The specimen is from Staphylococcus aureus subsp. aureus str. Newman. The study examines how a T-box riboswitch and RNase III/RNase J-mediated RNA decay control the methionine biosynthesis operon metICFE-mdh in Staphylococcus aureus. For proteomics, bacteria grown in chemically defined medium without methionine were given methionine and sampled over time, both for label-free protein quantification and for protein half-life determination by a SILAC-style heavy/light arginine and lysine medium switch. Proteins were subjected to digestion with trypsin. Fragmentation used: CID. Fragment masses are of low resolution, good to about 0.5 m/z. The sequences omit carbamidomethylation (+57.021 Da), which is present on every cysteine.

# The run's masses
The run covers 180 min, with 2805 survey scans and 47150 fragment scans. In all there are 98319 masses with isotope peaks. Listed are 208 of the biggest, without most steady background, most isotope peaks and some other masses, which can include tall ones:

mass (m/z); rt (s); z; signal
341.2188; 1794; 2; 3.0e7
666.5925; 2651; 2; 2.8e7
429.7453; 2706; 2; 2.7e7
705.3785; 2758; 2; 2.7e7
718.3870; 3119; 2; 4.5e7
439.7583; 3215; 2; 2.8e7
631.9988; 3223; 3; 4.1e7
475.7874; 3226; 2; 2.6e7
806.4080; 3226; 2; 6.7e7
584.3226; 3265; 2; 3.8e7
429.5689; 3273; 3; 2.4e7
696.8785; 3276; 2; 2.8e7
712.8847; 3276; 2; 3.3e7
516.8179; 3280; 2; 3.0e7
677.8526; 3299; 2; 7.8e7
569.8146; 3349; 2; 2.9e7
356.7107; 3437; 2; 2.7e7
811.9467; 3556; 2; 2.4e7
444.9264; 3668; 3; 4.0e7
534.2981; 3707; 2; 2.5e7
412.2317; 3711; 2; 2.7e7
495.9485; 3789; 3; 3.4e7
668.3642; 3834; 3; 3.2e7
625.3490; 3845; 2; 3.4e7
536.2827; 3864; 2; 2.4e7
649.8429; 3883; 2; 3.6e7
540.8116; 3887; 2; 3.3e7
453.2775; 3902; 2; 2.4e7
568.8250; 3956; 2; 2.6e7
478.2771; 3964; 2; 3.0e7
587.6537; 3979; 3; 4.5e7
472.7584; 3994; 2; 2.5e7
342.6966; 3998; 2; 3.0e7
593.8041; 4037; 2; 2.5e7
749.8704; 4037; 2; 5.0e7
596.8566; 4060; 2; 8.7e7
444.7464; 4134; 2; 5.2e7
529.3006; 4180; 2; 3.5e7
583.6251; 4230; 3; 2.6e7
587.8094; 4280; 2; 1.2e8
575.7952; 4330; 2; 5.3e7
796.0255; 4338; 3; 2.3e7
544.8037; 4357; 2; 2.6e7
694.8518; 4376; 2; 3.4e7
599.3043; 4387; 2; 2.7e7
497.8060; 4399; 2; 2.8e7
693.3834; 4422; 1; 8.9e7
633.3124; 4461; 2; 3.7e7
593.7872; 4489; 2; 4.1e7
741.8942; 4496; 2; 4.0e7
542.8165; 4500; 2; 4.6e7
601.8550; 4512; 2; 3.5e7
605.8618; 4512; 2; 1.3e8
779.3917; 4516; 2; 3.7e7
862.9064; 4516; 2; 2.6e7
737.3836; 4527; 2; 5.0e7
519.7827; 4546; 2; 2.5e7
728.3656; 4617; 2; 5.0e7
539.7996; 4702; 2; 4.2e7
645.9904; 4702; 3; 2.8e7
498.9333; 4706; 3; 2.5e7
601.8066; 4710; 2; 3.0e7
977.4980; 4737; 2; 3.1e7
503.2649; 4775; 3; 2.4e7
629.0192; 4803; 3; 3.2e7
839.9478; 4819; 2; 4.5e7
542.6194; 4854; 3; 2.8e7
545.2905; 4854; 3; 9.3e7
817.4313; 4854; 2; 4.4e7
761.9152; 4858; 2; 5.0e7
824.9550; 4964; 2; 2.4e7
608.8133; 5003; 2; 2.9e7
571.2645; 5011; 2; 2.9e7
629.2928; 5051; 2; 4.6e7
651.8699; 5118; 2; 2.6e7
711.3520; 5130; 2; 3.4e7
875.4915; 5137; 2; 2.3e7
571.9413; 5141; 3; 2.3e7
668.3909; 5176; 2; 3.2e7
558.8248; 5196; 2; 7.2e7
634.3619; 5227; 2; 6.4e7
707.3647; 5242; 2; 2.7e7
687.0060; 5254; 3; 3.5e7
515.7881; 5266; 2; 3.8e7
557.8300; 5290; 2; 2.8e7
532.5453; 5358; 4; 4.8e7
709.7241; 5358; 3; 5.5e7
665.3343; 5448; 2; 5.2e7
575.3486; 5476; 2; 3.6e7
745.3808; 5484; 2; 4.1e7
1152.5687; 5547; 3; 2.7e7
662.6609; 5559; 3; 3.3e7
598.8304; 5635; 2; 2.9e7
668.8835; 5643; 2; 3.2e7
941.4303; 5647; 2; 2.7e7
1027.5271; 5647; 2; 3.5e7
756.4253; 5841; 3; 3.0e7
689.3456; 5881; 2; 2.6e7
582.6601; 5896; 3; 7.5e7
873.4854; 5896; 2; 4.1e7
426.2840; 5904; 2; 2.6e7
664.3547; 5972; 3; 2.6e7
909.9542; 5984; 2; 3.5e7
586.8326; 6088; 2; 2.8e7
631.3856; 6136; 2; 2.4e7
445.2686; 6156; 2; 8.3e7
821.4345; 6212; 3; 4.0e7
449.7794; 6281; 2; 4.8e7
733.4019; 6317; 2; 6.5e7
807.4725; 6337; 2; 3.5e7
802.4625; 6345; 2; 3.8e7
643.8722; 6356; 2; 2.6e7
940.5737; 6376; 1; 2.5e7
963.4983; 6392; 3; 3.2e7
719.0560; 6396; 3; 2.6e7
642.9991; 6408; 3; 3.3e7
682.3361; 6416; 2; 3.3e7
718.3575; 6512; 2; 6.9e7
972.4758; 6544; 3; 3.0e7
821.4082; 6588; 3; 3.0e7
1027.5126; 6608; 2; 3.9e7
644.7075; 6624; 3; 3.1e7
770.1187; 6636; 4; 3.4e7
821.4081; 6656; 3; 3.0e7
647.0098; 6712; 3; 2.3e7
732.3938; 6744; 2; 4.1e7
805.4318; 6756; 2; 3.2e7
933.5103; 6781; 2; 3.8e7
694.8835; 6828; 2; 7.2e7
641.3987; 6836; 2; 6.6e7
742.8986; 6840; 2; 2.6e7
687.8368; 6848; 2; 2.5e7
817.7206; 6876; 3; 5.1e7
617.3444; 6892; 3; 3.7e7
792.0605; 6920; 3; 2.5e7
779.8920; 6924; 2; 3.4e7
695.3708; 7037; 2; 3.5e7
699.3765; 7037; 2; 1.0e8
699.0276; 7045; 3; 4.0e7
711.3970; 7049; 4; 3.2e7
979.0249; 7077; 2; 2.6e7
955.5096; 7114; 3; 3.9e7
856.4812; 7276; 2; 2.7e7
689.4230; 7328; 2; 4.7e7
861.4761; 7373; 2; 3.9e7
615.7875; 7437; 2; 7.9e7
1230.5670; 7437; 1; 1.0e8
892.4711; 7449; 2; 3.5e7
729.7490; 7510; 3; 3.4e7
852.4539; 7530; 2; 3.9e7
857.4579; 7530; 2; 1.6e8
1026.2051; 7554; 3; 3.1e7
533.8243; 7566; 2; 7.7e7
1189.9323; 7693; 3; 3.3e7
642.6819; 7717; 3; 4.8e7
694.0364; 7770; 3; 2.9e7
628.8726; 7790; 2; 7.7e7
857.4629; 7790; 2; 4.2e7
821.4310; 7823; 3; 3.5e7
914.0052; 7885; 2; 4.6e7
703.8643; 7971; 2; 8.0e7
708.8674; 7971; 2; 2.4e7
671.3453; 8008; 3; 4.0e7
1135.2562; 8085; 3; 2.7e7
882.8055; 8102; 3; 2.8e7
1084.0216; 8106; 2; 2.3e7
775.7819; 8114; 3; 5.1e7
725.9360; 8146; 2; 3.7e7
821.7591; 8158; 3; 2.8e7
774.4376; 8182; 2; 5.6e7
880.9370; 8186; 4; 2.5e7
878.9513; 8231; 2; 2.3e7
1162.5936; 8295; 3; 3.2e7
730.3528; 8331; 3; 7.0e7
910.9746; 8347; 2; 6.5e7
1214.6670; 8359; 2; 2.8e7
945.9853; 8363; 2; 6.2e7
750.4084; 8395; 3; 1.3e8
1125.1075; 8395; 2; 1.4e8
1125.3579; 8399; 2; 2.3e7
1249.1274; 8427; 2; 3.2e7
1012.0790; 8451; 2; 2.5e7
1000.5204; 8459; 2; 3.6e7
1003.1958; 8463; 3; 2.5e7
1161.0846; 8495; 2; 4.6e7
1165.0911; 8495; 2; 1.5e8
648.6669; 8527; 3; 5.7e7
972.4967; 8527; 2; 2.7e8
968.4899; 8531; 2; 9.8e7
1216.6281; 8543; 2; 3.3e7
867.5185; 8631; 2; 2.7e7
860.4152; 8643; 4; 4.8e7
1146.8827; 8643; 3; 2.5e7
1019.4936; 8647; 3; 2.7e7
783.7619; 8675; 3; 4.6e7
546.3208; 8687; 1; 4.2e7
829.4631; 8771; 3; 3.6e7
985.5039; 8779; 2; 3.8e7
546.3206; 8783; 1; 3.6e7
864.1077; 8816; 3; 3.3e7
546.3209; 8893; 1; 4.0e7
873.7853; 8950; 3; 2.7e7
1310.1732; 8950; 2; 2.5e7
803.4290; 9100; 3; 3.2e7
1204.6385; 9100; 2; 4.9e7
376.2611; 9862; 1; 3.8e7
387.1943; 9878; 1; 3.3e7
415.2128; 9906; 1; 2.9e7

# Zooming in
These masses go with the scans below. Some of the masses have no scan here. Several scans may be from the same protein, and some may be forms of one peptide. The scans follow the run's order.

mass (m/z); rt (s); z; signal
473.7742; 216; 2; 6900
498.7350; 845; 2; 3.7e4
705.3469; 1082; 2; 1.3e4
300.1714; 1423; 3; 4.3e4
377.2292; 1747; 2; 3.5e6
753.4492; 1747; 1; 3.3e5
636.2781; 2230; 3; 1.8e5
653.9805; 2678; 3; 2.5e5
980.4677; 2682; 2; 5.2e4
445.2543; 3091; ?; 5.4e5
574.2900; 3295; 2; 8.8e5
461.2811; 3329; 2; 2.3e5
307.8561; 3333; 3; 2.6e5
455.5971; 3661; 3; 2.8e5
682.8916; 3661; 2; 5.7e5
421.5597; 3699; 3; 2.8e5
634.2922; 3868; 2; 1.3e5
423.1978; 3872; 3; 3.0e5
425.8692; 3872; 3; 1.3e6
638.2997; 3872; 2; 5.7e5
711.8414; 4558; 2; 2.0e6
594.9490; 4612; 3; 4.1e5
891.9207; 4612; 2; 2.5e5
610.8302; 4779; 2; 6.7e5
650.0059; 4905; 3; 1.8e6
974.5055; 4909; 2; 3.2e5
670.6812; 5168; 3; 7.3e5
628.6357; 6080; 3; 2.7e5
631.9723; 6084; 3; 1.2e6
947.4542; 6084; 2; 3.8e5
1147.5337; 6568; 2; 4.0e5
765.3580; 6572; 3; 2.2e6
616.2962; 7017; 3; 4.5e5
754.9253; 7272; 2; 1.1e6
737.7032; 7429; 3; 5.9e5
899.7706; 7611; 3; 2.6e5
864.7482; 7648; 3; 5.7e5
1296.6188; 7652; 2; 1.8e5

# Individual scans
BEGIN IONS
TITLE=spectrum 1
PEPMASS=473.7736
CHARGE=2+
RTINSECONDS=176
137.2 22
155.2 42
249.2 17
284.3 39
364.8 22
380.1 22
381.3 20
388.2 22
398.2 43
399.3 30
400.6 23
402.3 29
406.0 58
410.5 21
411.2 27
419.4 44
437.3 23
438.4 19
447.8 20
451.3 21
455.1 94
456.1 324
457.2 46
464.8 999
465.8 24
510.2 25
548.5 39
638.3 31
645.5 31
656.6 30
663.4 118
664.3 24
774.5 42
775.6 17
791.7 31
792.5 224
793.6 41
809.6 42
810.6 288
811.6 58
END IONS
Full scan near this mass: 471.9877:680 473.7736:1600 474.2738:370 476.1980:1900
Matched peaks: 137.2: y1-H2O, 155.2: y1, 284.3: b2, 399.3: b3, 402.3: y3-NH3, 406.0: y6++, 419.4: y3, 464.8: precursor-H2O++, 548.5: y4, 638.3: b5-H2O, 645.5: y5-H2O, 656.6: b5, 663.4: y5, 664.3: y5 isotope, 774.5: b6-H2O, 792.5: b6, 810.6: y6, 811.6: y6 isotope
Top candidate: K[+8.0142]FDEQK[+8.0142]K[+8.0142], 0.99
Protein: Small ribosomal subunit protein bS16 (rpsP, A6QGD8)

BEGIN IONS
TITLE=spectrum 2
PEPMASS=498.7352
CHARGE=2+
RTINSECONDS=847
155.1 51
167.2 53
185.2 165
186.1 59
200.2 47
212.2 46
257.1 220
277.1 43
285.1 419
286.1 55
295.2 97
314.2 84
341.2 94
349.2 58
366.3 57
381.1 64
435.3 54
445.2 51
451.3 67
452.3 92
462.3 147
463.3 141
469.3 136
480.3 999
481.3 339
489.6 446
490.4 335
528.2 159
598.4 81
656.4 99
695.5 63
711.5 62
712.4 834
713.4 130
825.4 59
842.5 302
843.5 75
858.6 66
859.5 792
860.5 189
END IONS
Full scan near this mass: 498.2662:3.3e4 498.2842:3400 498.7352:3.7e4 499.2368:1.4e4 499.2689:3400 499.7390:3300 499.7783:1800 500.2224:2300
Matched peaks: 155.1: y1, 257.1: a2, 285.1: b2, 341.2: y3, 381.1: b3-H2O, 451.3: y4-H2O, 452.3: y4-NH3, 469.3: y4, 489.6: precursor-H2O++, 528.2: b4, 598.4: y5, 656.4: b5, 712.4: y6, 713.4: b6, 825.4: b7-NH3, 842.5: b7, 843.5: b7 isotope, 859.5: y7, 860.5: y7 isotope
Top candidate: HFNEQGEK[+8.0142], 0.99
Protein: Uncharacterized protein (NWMN_1736, A0A0H3K974)

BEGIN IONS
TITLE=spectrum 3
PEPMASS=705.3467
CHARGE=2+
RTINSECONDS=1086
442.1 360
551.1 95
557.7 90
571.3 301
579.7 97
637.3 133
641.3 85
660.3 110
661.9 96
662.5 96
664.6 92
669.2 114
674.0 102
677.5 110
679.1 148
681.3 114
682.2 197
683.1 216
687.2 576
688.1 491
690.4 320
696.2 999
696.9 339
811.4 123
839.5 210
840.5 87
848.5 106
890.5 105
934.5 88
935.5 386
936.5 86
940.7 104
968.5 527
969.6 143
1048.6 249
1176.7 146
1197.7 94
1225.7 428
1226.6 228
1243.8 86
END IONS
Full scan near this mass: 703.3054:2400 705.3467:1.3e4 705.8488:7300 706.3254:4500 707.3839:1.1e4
Matched peaks: 442.1: y3, 571.3: y4, 661.9: y10++, 696.2: precursor-H2O++, 839.5: b7, 840.5: b7 isotope, 848.5: y6-H2O, 968.5: b8, 969.6: b8 isotope, 1048.6: y8-H2O, 1225.7: b10, 1226.6: b10 isotope
Top candidate: SQQLSR[+10.0083]EEQER[+10.0083], 0.35 / something unlisted, 0.65
Protein: Oligopeptidase F (NWMN_0870, A0A0H3KBV6), if the peptide is right

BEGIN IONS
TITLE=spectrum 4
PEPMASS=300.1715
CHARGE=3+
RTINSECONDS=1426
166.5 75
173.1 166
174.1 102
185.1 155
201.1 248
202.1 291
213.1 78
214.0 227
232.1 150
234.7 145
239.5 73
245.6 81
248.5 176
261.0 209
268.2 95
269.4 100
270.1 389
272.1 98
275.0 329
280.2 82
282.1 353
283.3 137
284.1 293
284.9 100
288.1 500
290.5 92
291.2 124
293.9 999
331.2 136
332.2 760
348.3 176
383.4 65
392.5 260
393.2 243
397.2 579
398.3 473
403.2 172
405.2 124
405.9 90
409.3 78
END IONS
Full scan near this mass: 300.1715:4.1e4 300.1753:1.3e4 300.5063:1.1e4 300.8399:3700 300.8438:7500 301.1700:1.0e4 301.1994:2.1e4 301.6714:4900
Matched peaks: 185.1: y1, 245.6: y4++, 280.2: b2, 284.1: b5++, 332.2: y2, 403.2: y3, 409.3: b3
Top candidate: LR[+10.0083]ESAFR[+10.0083], 0.98
Protein: Oligopeptidase F (NWMN_0870, A0A0H3KBV6)

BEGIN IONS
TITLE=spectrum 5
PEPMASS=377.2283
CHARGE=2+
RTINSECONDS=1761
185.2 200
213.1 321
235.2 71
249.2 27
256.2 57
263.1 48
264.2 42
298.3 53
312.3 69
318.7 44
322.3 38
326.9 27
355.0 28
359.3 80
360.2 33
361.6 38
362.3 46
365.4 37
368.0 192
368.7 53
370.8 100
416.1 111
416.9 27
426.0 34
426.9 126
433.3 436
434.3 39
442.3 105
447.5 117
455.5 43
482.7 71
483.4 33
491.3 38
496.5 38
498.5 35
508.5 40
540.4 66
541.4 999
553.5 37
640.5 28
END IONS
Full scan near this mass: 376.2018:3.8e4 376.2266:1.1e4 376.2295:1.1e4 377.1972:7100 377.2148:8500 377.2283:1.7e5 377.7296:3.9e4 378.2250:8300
Matched peaks: 185.2: y1 or a2, 213.1: b2, 256.2: y2, 312.3: b3, 442.3: y4, 498.5: b5, 541.4: y5, 640.5: y6
Top candidate: IVVADAR[+10.0083], 0.99
Protein: Small ribosomal subunit protein bS16 (rpsP, A6QGD8)

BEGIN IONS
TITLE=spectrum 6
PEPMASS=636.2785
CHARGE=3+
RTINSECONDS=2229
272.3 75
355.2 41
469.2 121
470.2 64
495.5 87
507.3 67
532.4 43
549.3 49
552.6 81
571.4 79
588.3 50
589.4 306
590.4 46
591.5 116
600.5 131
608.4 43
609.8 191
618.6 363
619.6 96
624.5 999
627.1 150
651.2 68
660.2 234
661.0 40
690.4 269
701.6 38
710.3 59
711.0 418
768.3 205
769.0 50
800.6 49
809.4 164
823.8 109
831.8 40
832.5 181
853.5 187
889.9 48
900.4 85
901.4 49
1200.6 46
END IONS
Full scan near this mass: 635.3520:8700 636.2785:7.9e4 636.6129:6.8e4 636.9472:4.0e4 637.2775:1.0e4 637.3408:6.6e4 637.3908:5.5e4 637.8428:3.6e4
Matched peaks: 272.3: y2, 355.2: b3-NH3, 469.2: b4-H2O, 495.5: y8++, 532.4: y4, 552.6: y9++, 588.3: b5, 589.4: y5, 590.4: y5 isotope, 600.5: b10-H2O++, 660.2: b11++ or y11++, 690.4: y6, 711.0: y12++, 768.3: y13++, 809.4: b14-H2O++, 823.8: y14-H2O++ or y14-NH3++, 832.5: y14++, 853.5: y7, 889.9: y15++, 900.4: b8-H2O
Top candidate: QDQDTTNDK[+8.0142]YTGMESR[+10.0083], 0.99
Protein: Oligopeptidase F (NWMN_0870, A0A0H3KBV6)

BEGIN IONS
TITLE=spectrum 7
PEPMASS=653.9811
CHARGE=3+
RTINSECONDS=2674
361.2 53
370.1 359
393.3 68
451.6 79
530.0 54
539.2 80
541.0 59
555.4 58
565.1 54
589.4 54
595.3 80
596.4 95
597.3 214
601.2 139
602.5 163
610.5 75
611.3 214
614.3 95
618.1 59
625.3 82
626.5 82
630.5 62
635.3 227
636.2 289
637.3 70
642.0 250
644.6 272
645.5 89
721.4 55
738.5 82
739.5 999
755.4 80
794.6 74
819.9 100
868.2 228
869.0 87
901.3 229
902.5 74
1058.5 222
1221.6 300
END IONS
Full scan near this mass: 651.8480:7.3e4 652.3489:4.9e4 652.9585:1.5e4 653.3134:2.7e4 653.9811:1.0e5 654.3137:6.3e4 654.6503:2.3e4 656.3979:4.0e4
Matched peaks: 370.1: y7++, 451.6: y8++, 530.0: b9++, 555.4: y5, 602.5: b10-H2O++, 611.3: b10++, 625.3: y6-NH3, 721.4: y7-H2O, 739.5: y7, 755.4: y13++, 819.9: y14++, 901.3: y15++, 1058.5: b9, 1221.6: b10
Top candidate: ASYENK[+8.0142]IDEYPSSQGQK[+8.0142], 0.99
Protein: Uncharacterized protein (NWMN_1736, A0A0H3K974)

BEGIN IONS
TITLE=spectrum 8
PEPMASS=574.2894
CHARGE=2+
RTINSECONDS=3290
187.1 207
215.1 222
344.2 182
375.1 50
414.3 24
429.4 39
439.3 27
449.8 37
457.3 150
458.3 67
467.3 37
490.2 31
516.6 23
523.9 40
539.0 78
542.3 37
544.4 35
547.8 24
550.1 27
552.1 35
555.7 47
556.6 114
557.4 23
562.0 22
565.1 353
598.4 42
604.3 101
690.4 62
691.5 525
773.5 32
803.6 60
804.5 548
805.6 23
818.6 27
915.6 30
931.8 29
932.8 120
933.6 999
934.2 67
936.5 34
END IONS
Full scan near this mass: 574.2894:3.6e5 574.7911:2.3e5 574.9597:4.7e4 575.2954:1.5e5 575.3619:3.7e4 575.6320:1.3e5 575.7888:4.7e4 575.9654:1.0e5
Matched peaks: 187.1: a2, 215.1: b2, 344.2: b3, 375.1: y3, 429.4: a4, 439.3: b4-H2O, 457.3: b4, 467.3: y8++, 490.2: y4, 523.9: y9++, 544.4: b5, 565.1: precursor-H2O++, 604.3: y5, 691.5: y6, 773.5: b7, 804.5: y7, 805.6: y7 isotope, 915.6: y8-H2O, 933.6: y8, 936.5: b8
Top candidate: TLEISNDYGK[+8.0142], 0.99
Protein: Uncharacterized protein (NWMN_1135, A0A0H3KCE0)

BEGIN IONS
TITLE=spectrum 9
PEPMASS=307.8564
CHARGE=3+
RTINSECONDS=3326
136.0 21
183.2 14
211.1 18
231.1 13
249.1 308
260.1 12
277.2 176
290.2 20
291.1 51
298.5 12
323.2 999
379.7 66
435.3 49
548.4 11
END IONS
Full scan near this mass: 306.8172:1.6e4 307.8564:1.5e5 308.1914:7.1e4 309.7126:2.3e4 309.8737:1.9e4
Matched peaks: 249.1: a2, 277.2: b2, 323.2: y5++, 379.7: y6++, 435.3: y3, 548.4: y4
Top candidate: YLPLLHR[+10.0083], 0.99
Protein: Oligopeptidase F (NWMN_0870, A0A0H3KBV6)

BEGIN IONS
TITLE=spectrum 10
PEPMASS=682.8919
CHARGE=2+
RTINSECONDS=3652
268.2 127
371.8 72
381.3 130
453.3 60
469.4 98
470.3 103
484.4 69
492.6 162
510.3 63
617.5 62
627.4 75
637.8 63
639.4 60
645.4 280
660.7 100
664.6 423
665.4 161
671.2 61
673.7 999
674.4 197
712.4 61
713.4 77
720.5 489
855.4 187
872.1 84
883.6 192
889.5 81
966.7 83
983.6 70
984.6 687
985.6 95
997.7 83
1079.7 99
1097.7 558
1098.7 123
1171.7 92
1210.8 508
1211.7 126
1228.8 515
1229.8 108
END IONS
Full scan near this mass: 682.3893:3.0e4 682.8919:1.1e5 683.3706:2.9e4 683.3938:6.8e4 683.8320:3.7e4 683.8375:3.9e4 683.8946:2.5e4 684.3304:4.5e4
Matched peaks: 268.2: y2, 371.8: b7++, 381.3: y3, 510.3: y4, 617.5: a6, 627.4: b6-H2O, 645.4: b6, 673.7: precursor-H2O++, 720.5: y6, 855.4: b8, 883.6: y7, 966.7: b9-H2O, 984.6: b9, 985.6: b9 isotope, 997.7: y8, 1079.7: b10-H2O, 1097.7: b10, 1098.7: b10 isotope, 1171.7: y10, 1210.8: b11, 1228.8: y11, 1229.8: y11 isotope
Top candidate: K[+8.0142]GSSNYPIEILK[+8.0142], 0.99
Protein: Oligopeptidase F (NWMN_0870, A0A0H3KBV6)

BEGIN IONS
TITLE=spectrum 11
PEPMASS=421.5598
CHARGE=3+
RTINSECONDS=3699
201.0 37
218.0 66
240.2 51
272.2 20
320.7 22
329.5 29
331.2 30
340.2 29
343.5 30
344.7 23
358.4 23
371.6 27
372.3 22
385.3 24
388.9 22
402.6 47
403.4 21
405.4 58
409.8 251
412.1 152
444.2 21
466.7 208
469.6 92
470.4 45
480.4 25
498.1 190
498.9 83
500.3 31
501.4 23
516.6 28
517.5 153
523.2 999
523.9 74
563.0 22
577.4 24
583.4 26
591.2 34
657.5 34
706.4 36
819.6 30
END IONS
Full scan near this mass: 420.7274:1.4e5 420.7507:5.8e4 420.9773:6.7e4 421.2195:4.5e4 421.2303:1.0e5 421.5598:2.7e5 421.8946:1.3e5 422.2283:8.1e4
Matched peaks: 218.0: b2, 331.2: b3, 372.3: b7++, 405.4: y3, 444.2: b4, 466.7: y8++, 498.1: b9++, 523.2: y9++, 577.4: y5, 706.4: y6, 819.6: y7
Top candidate: GCLLIEGDHLK[+8.0142], 0.99
Protein: Uncharacterized protein (NWMN_1736, A0A0H3K974)

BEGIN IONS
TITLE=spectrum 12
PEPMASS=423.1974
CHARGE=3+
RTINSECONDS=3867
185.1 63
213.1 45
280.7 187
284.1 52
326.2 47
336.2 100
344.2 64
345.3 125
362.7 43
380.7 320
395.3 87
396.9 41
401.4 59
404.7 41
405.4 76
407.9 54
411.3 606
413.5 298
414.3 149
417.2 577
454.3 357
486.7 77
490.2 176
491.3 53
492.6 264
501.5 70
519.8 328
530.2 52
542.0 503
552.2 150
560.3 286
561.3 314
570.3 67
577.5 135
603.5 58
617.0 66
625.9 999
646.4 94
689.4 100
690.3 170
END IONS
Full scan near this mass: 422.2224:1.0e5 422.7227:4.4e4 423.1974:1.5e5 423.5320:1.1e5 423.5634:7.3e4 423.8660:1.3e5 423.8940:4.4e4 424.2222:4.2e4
Matched peaks: 213.1: b2-NH3, 280.7: y4++, 284.1: y2, 344.2: b3-NH3, 345.3: y5++, 380.7: y6++ or y9+++, 395.3: y3-H2O, 417.2: precursor-H2O+++, 454.3: y7++, 490.2: b4-H2O, 492.6: b8++, 519.8: y8++, 552.2: b9-H2O++, 560.3: y4, 561.3: b9++, 570.3: y9++, 689.4: y5, 690.3: b6-H2O
Top candidate: QTMFAEFEHK, 0.99
Protein: Oligopeptidase F (NWMN_0870, A0A0H3KBV6)

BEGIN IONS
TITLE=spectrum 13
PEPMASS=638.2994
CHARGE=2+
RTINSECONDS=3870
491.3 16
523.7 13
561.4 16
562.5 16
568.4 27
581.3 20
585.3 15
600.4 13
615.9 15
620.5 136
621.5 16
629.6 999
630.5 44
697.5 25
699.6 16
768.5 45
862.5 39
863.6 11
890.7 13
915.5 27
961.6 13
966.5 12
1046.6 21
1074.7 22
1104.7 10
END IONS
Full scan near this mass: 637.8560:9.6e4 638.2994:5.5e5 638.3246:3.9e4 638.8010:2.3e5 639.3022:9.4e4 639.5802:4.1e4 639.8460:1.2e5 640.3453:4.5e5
Matched peaks: 561.4: b5-H2O, 568.4: y4, 629.6: precursor-H2O++, 697.5: y5, 768.5: y6, 915.5: y7, 966.5: b8-H2O, 1046.6: y8
Top candidate: QTMFAEFEHK[+8.0142], 0.99
Protein: Oligopeptidase F (NWMN_0870, A0A0H3KBV6)

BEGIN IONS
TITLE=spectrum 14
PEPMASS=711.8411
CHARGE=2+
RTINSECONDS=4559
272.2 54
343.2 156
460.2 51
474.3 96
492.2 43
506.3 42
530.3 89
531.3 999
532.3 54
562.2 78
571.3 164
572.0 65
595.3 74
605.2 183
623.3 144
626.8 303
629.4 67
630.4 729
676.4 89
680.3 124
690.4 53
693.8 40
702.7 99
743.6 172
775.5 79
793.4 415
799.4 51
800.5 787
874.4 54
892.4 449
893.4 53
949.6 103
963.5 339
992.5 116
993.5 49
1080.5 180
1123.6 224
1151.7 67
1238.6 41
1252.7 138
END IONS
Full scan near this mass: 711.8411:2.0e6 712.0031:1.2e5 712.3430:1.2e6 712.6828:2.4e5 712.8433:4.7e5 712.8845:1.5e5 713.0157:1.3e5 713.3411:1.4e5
Matched peaks: 343.2: y3, 460.2: b4, 474.3: y4, 531.3: y5, 532.3: y5 isotope, 562.2: y10++, 595.3: a5, 605.2: b5-H2O, 623.3: b5, 626.8: y11++, 630.4: y6, 676.4: y12++, 680.3: b6, 702.7: precursor-H2O++, 743.6: y7, 775.5: b7-H2O, 793.4: b7, 800.5: y8, 874.4: b8-H2O, 892.4: b8, 893.4: b8 isotope, 949.6: b9, 963.5: y9, 1080.5: b10, 1123.6: y10, 1151.7: b11, 1238.6: b12, 1252.7: y11
Top candidate: AVECYGIVGMASR[+10.0083], 0.99
Protein: Uncharacterized protein (NWMN_1135, A0A0H3KCE0)

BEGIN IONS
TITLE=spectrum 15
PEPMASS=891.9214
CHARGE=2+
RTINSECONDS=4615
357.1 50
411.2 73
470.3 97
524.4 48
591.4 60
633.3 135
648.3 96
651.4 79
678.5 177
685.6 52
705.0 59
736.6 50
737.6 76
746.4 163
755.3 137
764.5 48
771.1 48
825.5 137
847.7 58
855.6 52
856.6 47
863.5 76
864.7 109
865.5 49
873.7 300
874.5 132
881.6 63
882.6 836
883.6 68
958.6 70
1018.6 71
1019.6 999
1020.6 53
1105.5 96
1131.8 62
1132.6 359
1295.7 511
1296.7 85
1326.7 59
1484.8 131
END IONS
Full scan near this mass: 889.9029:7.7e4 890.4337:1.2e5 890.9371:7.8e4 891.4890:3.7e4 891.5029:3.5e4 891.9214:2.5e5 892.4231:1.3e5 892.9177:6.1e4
Matched peaks: 357.1: b4-H2O, 411.2: y3-NH3, 470.3: b5-H2O, 591.4: y4, 633.3: b6-H2O, 648.3: y10++, 651.4: b6, 678.5: y5, 705.0: y11++, 746.4: b7-H2O or y12-H2O++, 755.3: y12++, 764.5: b7, 825.5: y6, 882.6: y7, 883.6: y7 isotope, 958.6: b9, 1019.6: y8, 1020.6: y8 isotope, 1105.5: b10, 1132.6: y9, 1295.7: y10, 1296.7: y10 isotope, 1484.8: b13
Top candidate: SGETIYIHGFSYENR[+10.0083], 0.99
Protein: Uncharacterized protein (NWMN_1736, A0A0H3K974)

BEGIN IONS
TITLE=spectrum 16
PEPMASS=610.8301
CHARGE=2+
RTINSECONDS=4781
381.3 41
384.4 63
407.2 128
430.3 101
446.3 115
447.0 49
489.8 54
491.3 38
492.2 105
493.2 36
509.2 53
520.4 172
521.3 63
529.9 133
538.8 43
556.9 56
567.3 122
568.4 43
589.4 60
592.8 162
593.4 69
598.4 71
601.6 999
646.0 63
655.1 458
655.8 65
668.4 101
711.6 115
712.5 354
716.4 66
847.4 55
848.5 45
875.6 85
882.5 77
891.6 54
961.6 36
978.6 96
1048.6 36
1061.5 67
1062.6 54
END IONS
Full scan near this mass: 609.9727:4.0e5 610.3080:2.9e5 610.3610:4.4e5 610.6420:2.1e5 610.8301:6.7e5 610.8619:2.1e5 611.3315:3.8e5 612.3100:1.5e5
Matched peaks: 491.3: b5-H2O, 492.2: b5-NH3, 493.2: b5-NH3 isotope, 509.2: b5, 529.9: y9-H2O++, 538.8: y9++, 598.4: y5-NH3, 601.6: precursor-H2O++, 712.5: y6, 875.6: y7, 961.6: b9
Top candidate: GSSNYPIEILK, 0.98
Protein: Oligopeptidase F (NWMN_0870, A0A0H3KBV6)

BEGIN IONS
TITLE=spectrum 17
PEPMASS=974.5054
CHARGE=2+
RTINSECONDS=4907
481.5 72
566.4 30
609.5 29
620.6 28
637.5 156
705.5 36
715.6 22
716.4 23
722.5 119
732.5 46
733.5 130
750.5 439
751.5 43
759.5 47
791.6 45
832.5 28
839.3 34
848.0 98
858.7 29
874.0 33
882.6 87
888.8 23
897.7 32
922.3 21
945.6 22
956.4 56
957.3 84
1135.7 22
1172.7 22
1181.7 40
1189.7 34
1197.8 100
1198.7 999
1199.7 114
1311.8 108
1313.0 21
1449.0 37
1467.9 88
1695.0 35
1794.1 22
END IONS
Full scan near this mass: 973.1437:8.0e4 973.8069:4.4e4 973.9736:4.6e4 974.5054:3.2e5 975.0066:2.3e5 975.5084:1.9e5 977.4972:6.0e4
Matched peaks: 481.5: y4, 609.5: a6, 637.5: b6, 722.5: a7, 732.5: b7-H2O, 733.5: b7-NH3, 750.5: b7, 751.5: b7 isotope, 759.5: y6, 791.6: b14++, 848.0: b15++, 858.7: y7, 882.6: y15++, 897.7: b16++, 1172.7: b11-NH3, 1181.7: y10-NH3, 1189.7: b11, 1198.7: y10, 1199.7: y10 isotope, 1311.8: y11, 1313.0: y11 isotope, 1449.0: y12, 1467.9: b13, 1695.0: b15, 1794.1: b16
Top candidate: ALSNNHIPENVYDNLVK[+8.0142], 0.99
Protein: Oligopeptidase F (NWMN_0870, A0A0H3KBV6)

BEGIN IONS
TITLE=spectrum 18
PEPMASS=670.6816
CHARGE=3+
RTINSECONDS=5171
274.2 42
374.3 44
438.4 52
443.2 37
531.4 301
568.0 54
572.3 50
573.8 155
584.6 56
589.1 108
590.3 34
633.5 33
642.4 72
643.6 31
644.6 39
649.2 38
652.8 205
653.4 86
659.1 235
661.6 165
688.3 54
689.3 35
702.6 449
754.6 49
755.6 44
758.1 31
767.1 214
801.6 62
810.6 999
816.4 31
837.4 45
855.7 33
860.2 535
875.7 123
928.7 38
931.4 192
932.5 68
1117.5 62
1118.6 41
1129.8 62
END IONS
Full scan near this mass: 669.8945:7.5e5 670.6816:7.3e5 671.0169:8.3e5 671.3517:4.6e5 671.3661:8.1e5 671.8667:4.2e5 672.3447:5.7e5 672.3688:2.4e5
Matched peaks: 274.2: b2-H2O, 374.3: b3-NH3, 438.4: y8++, 531.4: y9++, 573.8: y15+++, 589.1: y10++, 642.4: y6, 643.6: y6 isotope, 652.8: y11++, 688.3: b6-H2O, 702.6: y12++, 767.1: y13++, 810.6: y14++, 816.4: b7-H2O, 860.2: y15++, 875.7: y8, 928.7: b16++, 931.4: b8-H2O, 932.5: b8-H2O isotope, 1117.5: b9-H2O, 1118.6: b9-H2O isotope
Top candidate: QYVSEVQDWPK[+8.0142]PGVSFK[+8.0142], 0.99
Protein: Adenine phosphoribosyltransferase (apt, A6QHH7)

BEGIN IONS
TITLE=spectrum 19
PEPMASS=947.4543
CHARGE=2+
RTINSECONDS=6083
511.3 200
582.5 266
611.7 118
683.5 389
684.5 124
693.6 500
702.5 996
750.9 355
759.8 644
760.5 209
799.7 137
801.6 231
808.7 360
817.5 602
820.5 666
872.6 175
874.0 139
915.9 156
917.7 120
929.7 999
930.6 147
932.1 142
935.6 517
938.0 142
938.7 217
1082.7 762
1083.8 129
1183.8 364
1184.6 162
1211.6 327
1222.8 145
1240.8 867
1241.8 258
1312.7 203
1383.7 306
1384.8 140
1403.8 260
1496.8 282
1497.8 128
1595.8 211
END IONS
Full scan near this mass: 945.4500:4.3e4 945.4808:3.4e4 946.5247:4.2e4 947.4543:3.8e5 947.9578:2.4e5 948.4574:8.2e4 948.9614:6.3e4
Matched peaks: 511.3: y4, 582.5: y5, 683.5: y6, 684.5: y6 isotope, 702.5: y12++, 759.8: y13++, 817.5: y14++, 820.5: y7, 874.0: y15++, 935.6: y8, 938.7: precursor-H2O++, 1082.7: y9, 1083.8: y9 isotope, 1183.8: y10, 1184.6: y10 isotope, 1211.6: b10, 1222.8: y11-H2O, 1240.8: y11, 1241.8: y11 isotope, 1312.7: b11, 1383.7: b12, 1384.8: b12 isotope, 1403.8: y12, 1496.8: b13, 1497.8: b13 isotope, 1595.8: b14
Top candidate: FLDDYGTFDHTALVNR[+10.0083], 0.99
Protein: Uncharacterized protein (NWMN_1736, A0A0H3K974)

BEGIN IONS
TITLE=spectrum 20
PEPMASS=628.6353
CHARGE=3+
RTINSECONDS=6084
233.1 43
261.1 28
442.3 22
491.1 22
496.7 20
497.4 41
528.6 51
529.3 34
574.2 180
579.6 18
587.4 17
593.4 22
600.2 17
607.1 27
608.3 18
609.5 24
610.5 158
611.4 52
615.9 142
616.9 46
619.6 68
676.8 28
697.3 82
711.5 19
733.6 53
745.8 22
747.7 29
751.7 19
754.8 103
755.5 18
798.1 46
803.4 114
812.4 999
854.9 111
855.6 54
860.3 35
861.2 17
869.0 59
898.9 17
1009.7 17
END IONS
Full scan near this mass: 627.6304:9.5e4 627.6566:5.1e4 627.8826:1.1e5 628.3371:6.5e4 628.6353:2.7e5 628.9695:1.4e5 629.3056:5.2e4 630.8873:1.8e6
Relative to scan 19, the neutral mass is about 10.01 Da lighter. Shifted by that mass, divided by the ion's charge: scan 19's y12++ to 697.3, y13++ to 754.8, y15++ to 869.0.
Matched peaks: 233.1: a2, 261.1: b2, 491.1: b4, 615.9: y11++, 697.3: y12++, 754.8: y13++, 803.4: y14-H2O++, 812.4: b7 or y14++, 855.6: b15++, 869.0: y15++
Top candidate: FLDDYGTFDHTALVNR, 0.99
Protein: Uncharacterized protein (NWMN_1736, A0A0H3K974)

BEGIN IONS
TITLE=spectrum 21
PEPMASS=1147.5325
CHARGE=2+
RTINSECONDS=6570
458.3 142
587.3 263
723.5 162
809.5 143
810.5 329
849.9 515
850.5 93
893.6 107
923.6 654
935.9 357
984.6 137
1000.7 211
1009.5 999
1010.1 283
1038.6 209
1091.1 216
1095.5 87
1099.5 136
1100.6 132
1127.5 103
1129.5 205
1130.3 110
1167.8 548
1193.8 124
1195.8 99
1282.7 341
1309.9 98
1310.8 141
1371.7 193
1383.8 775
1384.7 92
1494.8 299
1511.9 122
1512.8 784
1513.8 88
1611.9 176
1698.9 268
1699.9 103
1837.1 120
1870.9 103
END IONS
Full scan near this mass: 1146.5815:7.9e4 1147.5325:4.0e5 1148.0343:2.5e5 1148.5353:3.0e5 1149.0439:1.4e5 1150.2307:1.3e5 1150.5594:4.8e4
Matched peaks: 458.3: y3, 587.3: y4, 723.5: y5, 810.5: y6, 849.9: y14++, 893.6: b8-H2O, 923.6: y7, 935.9: y16++, 1000.7: y17-H2O++, 1009.5: y17++, 1038.6: y8, 1091.1: y18++, 1099.5: a10, 1127.5: b10, 1167.8: y9, 1282.7: y10, 1371.7: b12, 1383.8: y11, 1384.7: y11 isotope, 1494.8: y12-H2O, 1512.8: y12, 1513.8: y12 isotope, 1611.9: y13, 1698.9: y14, 1699.9: y14 isotope, 1870.9: y16
Top candidate: LYFGDSVETDEDISK[+8.0142]EWSR[+10.0083], 0.99
Protein: Oligopeptidase F (NWMN_0870, A0A0H3KBV6)

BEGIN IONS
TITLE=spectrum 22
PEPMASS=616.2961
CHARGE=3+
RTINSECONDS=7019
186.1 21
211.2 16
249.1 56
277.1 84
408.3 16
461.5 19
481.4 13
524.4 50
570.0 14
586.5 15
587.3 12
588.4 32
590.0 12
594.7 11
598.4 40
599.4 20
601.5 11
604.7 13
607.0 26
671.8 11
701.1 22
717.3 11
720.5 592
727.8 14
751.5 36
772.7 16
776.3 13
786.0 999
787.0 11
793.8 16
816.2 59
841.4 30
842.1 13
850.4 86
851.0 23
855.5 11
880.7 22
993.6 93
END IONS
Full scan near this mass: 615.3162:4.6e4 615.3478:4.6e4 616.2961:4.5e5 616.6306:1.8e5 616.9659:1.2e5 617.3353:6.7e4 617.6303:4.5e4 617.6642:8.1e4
Matched peaks: 249.1: a2, 277.1: b2, 524.4: y12+++, 720.5: y11++, 786.0: y12++, 841.4: y13-H2O++, 850.4: y6 or y13++
Top candidate: FEMPYEEAK[+8.0142]EWMLK[+8.0142], 0.90
Protein: Oligopeptidase F (NWMN_0870, A0A0H3KBV6)

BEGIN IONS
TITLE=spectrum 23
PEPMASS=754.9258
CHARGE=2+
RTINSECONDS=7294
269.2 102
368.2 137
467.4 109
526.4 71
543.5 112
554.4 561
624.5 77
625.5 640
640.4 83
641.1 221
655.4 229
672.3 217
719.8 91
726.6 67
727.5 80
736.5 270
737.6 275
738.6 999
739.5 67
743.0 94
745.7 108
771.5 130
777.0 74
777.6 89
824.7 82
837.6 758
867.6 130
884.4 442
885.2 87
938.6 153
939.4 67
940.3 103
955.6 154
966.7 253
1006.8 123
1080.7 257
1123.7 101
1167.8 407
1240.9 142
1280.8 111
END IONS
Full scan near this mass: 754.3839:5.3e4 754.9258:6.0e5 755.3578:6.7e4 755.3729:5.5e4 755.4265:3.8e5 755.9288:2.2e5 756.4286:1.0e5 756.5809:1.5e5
Matched peaks: 269.2: y3, 368.2: y4, 467.4: y5, 526.4: b5-NH3, 543.5: b5, 554.4: y6, 625.5: y7, 641.1: y13++, 655.4: b6-NH3, 672.3: b6, 738.6: y8, 739.5: y8 isotope, 771.5: b7, 837.6: y9, 867.6: b8-NH3, 884.4: b8, 885.2: b8 isotope, 938.6: b9-NH3, 939.4: b9-NH3 isotope, 955.6: b9, 966.7: y10, 1080.7: y11, 1123.7: b11-H2O, 1167.8: y12, 1240.9: b12, 1280.8: y13
Top candidate: IDISNEVIASVVGGK[+8.0142], 0.99
Protein: Uncharacterized protein (NWMN_1135, A0A0H3KCE0)

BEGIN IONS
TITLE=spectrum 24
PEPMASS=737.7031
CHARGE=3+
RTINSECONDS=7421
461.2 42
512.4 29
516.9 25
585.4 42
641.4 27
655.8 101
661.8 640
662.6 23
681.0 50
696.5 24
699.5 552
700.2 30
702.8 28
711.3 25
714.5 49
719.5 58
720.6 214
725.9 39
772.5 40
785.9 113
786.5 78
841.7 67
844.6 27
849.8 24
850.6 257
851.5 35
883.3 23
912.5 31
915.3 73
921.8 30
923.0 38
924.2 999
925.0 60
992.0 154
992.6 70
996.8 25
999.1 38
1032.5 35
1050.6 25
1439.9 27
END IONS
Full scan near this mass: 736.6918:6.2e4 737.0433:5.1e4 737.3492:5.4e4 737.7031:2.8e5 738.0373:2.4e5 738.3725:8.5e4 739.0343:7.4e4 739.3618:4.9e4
Compared with scan 22, this peptide measures about 364.22 Da heavier. Shared peaks include scan 22's y11++ and y12++. Moved by the same mass: that scan's b2 to 641.4 (b5 here).
Matched peaks: 512.4: b4, 585.4: y4, 641.4: b5, 655.8: y15-H2O+++, 661.8: y15+++, 696.5: y5-H2O, 699.5: y16+++, 714.5: y5, 720.6: y11++, 772.5: b6, 785.9: y12++, 850.6: y6 or y13++, 924.2: y14++, 992.0: y15++, 1032.5: b8, 1050.6: y8, 1439.9: y11
Top candidate: DIK[+8.0142]FEMPYEEAK[+8.0142]EWMLK[+8.0142], 0.99
Protein: Oligopeptidase F (NWMN_0870, A0A0H3KBV6)

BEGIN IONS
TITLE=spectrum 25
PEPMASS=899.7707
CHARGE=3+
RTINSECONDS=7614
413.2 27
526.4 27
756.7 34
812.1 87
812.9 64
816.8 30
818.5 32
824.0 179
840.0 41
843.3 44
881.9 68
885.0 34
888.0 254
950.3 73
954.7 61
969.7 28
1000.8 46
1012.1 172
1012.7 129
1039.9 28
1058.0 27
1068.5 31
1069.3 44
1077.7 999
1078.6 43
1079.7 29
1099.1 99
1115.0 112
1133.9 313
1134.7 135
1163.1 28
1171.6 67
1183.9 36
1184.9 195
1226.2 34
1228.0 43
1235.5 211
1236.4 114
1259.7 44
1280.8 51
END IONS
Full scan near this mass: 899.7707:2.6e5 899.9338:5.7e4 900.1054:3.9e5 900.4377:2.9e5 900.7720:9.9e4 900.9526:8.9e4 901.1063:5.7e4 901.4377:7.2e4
Matched peaks: 413.2: b4-H2O, 526.4: b5-H2O, 824.0: y22+++, 954.7: y17++, 1012.1: y18++, 1068.5: y19-H2O++, 1077.7: y19++, 1133.9: y20++, 1184.9: y21++, 1226.2: y22-H2O++, 1235.5: y22++
Top candidate: DITTIMDNGEAYGYATDK[+8.0142]IVEYAK[+8.0142], 0.90
Protein: Adenine phosphoribosyltransferase (apt, A6QHH7)

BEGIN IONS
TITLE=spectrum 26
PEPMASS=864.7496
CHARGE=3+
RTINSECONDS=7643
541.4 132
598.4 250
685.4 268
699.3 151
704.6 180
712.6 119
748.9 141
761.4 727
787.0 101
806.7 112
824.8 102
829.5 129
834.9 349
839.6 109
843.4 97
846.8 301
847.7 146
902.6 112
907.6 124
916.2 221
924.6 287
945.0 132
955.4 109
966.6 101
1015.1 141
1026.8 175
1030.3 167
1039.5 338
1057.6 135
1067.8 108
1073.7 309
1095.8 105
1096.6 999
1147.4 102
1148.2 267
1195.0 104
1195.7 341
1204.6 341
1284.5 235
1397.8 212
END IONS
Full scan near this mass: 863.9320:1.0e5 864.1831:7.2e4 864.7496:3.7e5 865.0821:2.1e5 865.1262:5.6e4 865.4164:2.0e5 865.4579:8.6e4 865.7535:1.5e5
Matched peaks: 541.4: y4, 598.4: y10++, 699.3: b11++, 748.9: b12++, 761.4: y6, 834.9: b14++, 843.4: b7, 907.6: b15-H2O++ or y7-NH3, 924.6: y7, 945.0: b16++, 1026.8: b17++, 1039.5: y8, 1057.6: y17++, 1096.6: y9, 1148.2: b19++, 1195.7: y10, 1204.6: b20++, 1397.8: b11
Top candidate: YSDILDK[+8.0142]YDYIVGDYGYDQLR[+10.0083], 0.99
Protein: DUF1027 domain-containing protein (NWMN_0797, A0A0H3K7Q7)

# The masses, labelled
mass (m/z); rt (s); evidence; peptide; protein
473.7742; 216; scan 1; K[+8.0142]FDEQK[+8.0142]K[+8.0142]; rpsP
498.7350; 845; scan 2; HFNEQGEK[+8.0142]; Uncharacterized protein (A0A0H3K974)
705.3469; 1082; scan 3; SQQLSR[+10.0083]EEQER[+10.0083] (only a guess); Oligopeptidase F (A0A0H3KBV6), if the peptide is right
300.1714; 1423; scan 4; LR[+10.0083]ESAFR[+10.0083]; Oligopeptidase F (A0A0H3KBV6)
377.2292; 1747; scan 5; IVVADAR[+10.0083]; rpsP
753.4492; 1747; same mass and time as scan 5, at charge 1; IVVADAR[+10.0083]; rpsP
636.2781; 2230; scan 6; QDQDTTNDK[+8.0142]YTGMESR[+10.0083]; Oligopeptidase F (A0A0H3KBV6)
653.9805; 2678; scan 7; ASYENK[+8.0142]IDEYPSSQGQK[+8.0142]; Uncharacterized protein (A0A0H3K974)
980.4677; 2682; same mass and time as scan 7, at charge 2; ASYENK[+8.0142]IDEYPSSQGQK[+8.0142]; Uncharacterized protein (A0A0H3K974)
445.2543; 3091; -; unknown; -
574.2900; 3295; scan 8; TLEISNDYGK[+8.0142]; Uncharacterized protein (A0A0H3KCE0)
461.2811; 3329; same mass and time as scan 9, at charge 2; YLPLLHR[+10.0083]; Oligopeptidase F (A0A0H3KBV6)
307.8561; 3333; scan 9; YLPLLHR[+10.0083]; Oligopeptidase F (A0A0H3KBV6)
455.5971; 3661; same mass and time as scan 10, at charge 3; K[+8.0142]GSSNYPIEILK[+8.0142]; Oligopeptidase F (A0A0H3KBV6)
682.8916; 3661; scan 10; K[+8.0142]GSSNYPIEILK[+8.0142]; Oligopeptidase F (A0A0H3KBV6)
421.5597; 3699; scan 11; GCLLIEGDHLK[+8.0142]; Uncharacterized protein (A0A0H3K974)
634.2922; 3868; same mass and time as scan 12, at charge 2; QTMFAEFEHK; Oligopeptidase F (A0A0H3KBV6)
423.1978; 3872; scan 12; QTMFAEFEHK; Oligopeptidase F (A0A0H3KBV6)
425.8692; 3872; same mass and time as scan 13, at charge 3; QTMFAEFEHK[+8.0142]; Oligopeptidase F (A0A0H3KBV6)
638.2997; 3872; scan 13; QTMFAEFEHK[+8.0142]; Oligopeptidase F (A0A0H3KBV6)
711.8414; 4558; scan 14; AVECYGIVGMASR[+10.0083]; Uncharacterized protein (A0A0H3KCE0)
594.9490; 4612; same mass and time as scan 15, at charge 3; SGETIYIHGFSYENR[+10.0083]; Uncharacterized protein (A0A0H3K974)
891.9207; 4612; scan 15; SGETIYIHGFSYENR[+10.0083]; Uncharacterized protein (A0A0H3K974)
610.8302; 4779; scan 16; GSSNYPIEILK; Oligopeptidase F (A0A0H3KBV6)
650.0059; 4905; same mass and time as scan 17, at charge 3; ALSNNHIPENVYDNLVK[+8.0142]; Oligopeptidase F (A0A0H3KBV6)
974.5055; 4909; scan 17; ALSNNHIPENVYDNLVK[+8.0142]; Oligopeptidase F (A0A0H3KBV6)
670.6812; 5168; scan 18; QYVSEVQDWPK[+8.0142]PGVSFK[+8.0142]; apt
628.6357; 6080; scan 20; FLDDYGTFDHTALVNR; Uncharacterized protein (A0A0H3K974)
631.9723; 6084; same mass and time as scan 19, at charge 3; FLDDYGTFDHTALVNR[+10.0083]; Uncharacterized protein (A0A0H3K974)
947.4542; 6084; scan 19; FLDDYGTFDHTALVNR[+10.0083]; Uncharacterized protein (A0A0H3K974)
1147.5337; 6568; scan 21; LYFGDSVETDEDISK[+8.0142]EWSR[+10.0083]; Oligopeptidase F (A0A0H3KBV6)
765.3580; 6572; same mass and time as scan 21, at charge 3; LYFGDSVETDEDISK[+8.0142]EWSR[+10.0083]; Oligopeptidase F (A0A0H3KBV6)
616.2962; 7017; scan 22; FEMPYEEAK[+8.0142]EWMLK[+8.0142]; Oligopeptidase F (A0A0H3KBV6)
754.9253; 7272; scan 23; IDISNEVIASVVGGK[+8.0142]; Uncharacterized protein (A0A0H3KCE0)
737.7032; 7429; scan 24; DIK[+8.0142]FEMPYEEAK[+8.0142]EWMLK[+8.0142]; Oligopeptidase F (A0A0H3KBV6)
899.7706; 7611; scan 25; DITTIMDNGEAYGYATDK[+8.0142]IVEYAK[+8.0142]; apt
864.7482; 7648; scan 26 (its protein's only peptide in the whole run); YSDILDK[+8.0142]YDYIVGDYGYDQLR[+10.0083]; DUF1027 domain-containing protein (A0A0H3K7Q7) (rests on one peptide)
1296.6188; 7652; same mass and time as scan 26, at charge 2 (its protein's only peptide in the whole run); YSDILDK[+8.0142]YDYIVGDYGYDQLR[+10.0083]; DUF1027 domain-containing protein (A0A0H3K7Q7) (rests on one peptide)

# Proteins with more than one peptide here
- Scans 1 and 5: 2 peptides of Small ribosomal subunit protein bS16 (rpsP, A6QGD8). These scans cover residues 20-26 and 83-89 of its 91 residues.
- Scans 2, 7, 11, 15, 19 and 20: 5 peptides of Uncharacterized protein (NWMN_1736, A0A0H3K974). These scans cover residues 125-156, 219-237 and 367-382 of its 398 residues.
- Scans 4, 6, 9, 10, 12, 13, 16, 17, 21, 22 and 24: 10 peptides of Oligopeptidase F (NWMN_0870, A0A0H3KBV6). These scans cover residues 84-99, 215-221, 261-277, 282-288, 314-330, 461-470, 496-514 and 559-570 of its 602 residues. Scan 3 may belong here too.
- Scans 8, 14 and 23: 3 peptides of Uncharacterized protein (NWMN_1135, A0A0H3KCE0). These scans cover residues 2-39 of its 124 residues.
- Scans 18 and 25: 2 peptides of Adenine phosphoribosyltransferase (apt, A6QHH7). These scans cover residues 5-45 of its 172 residues.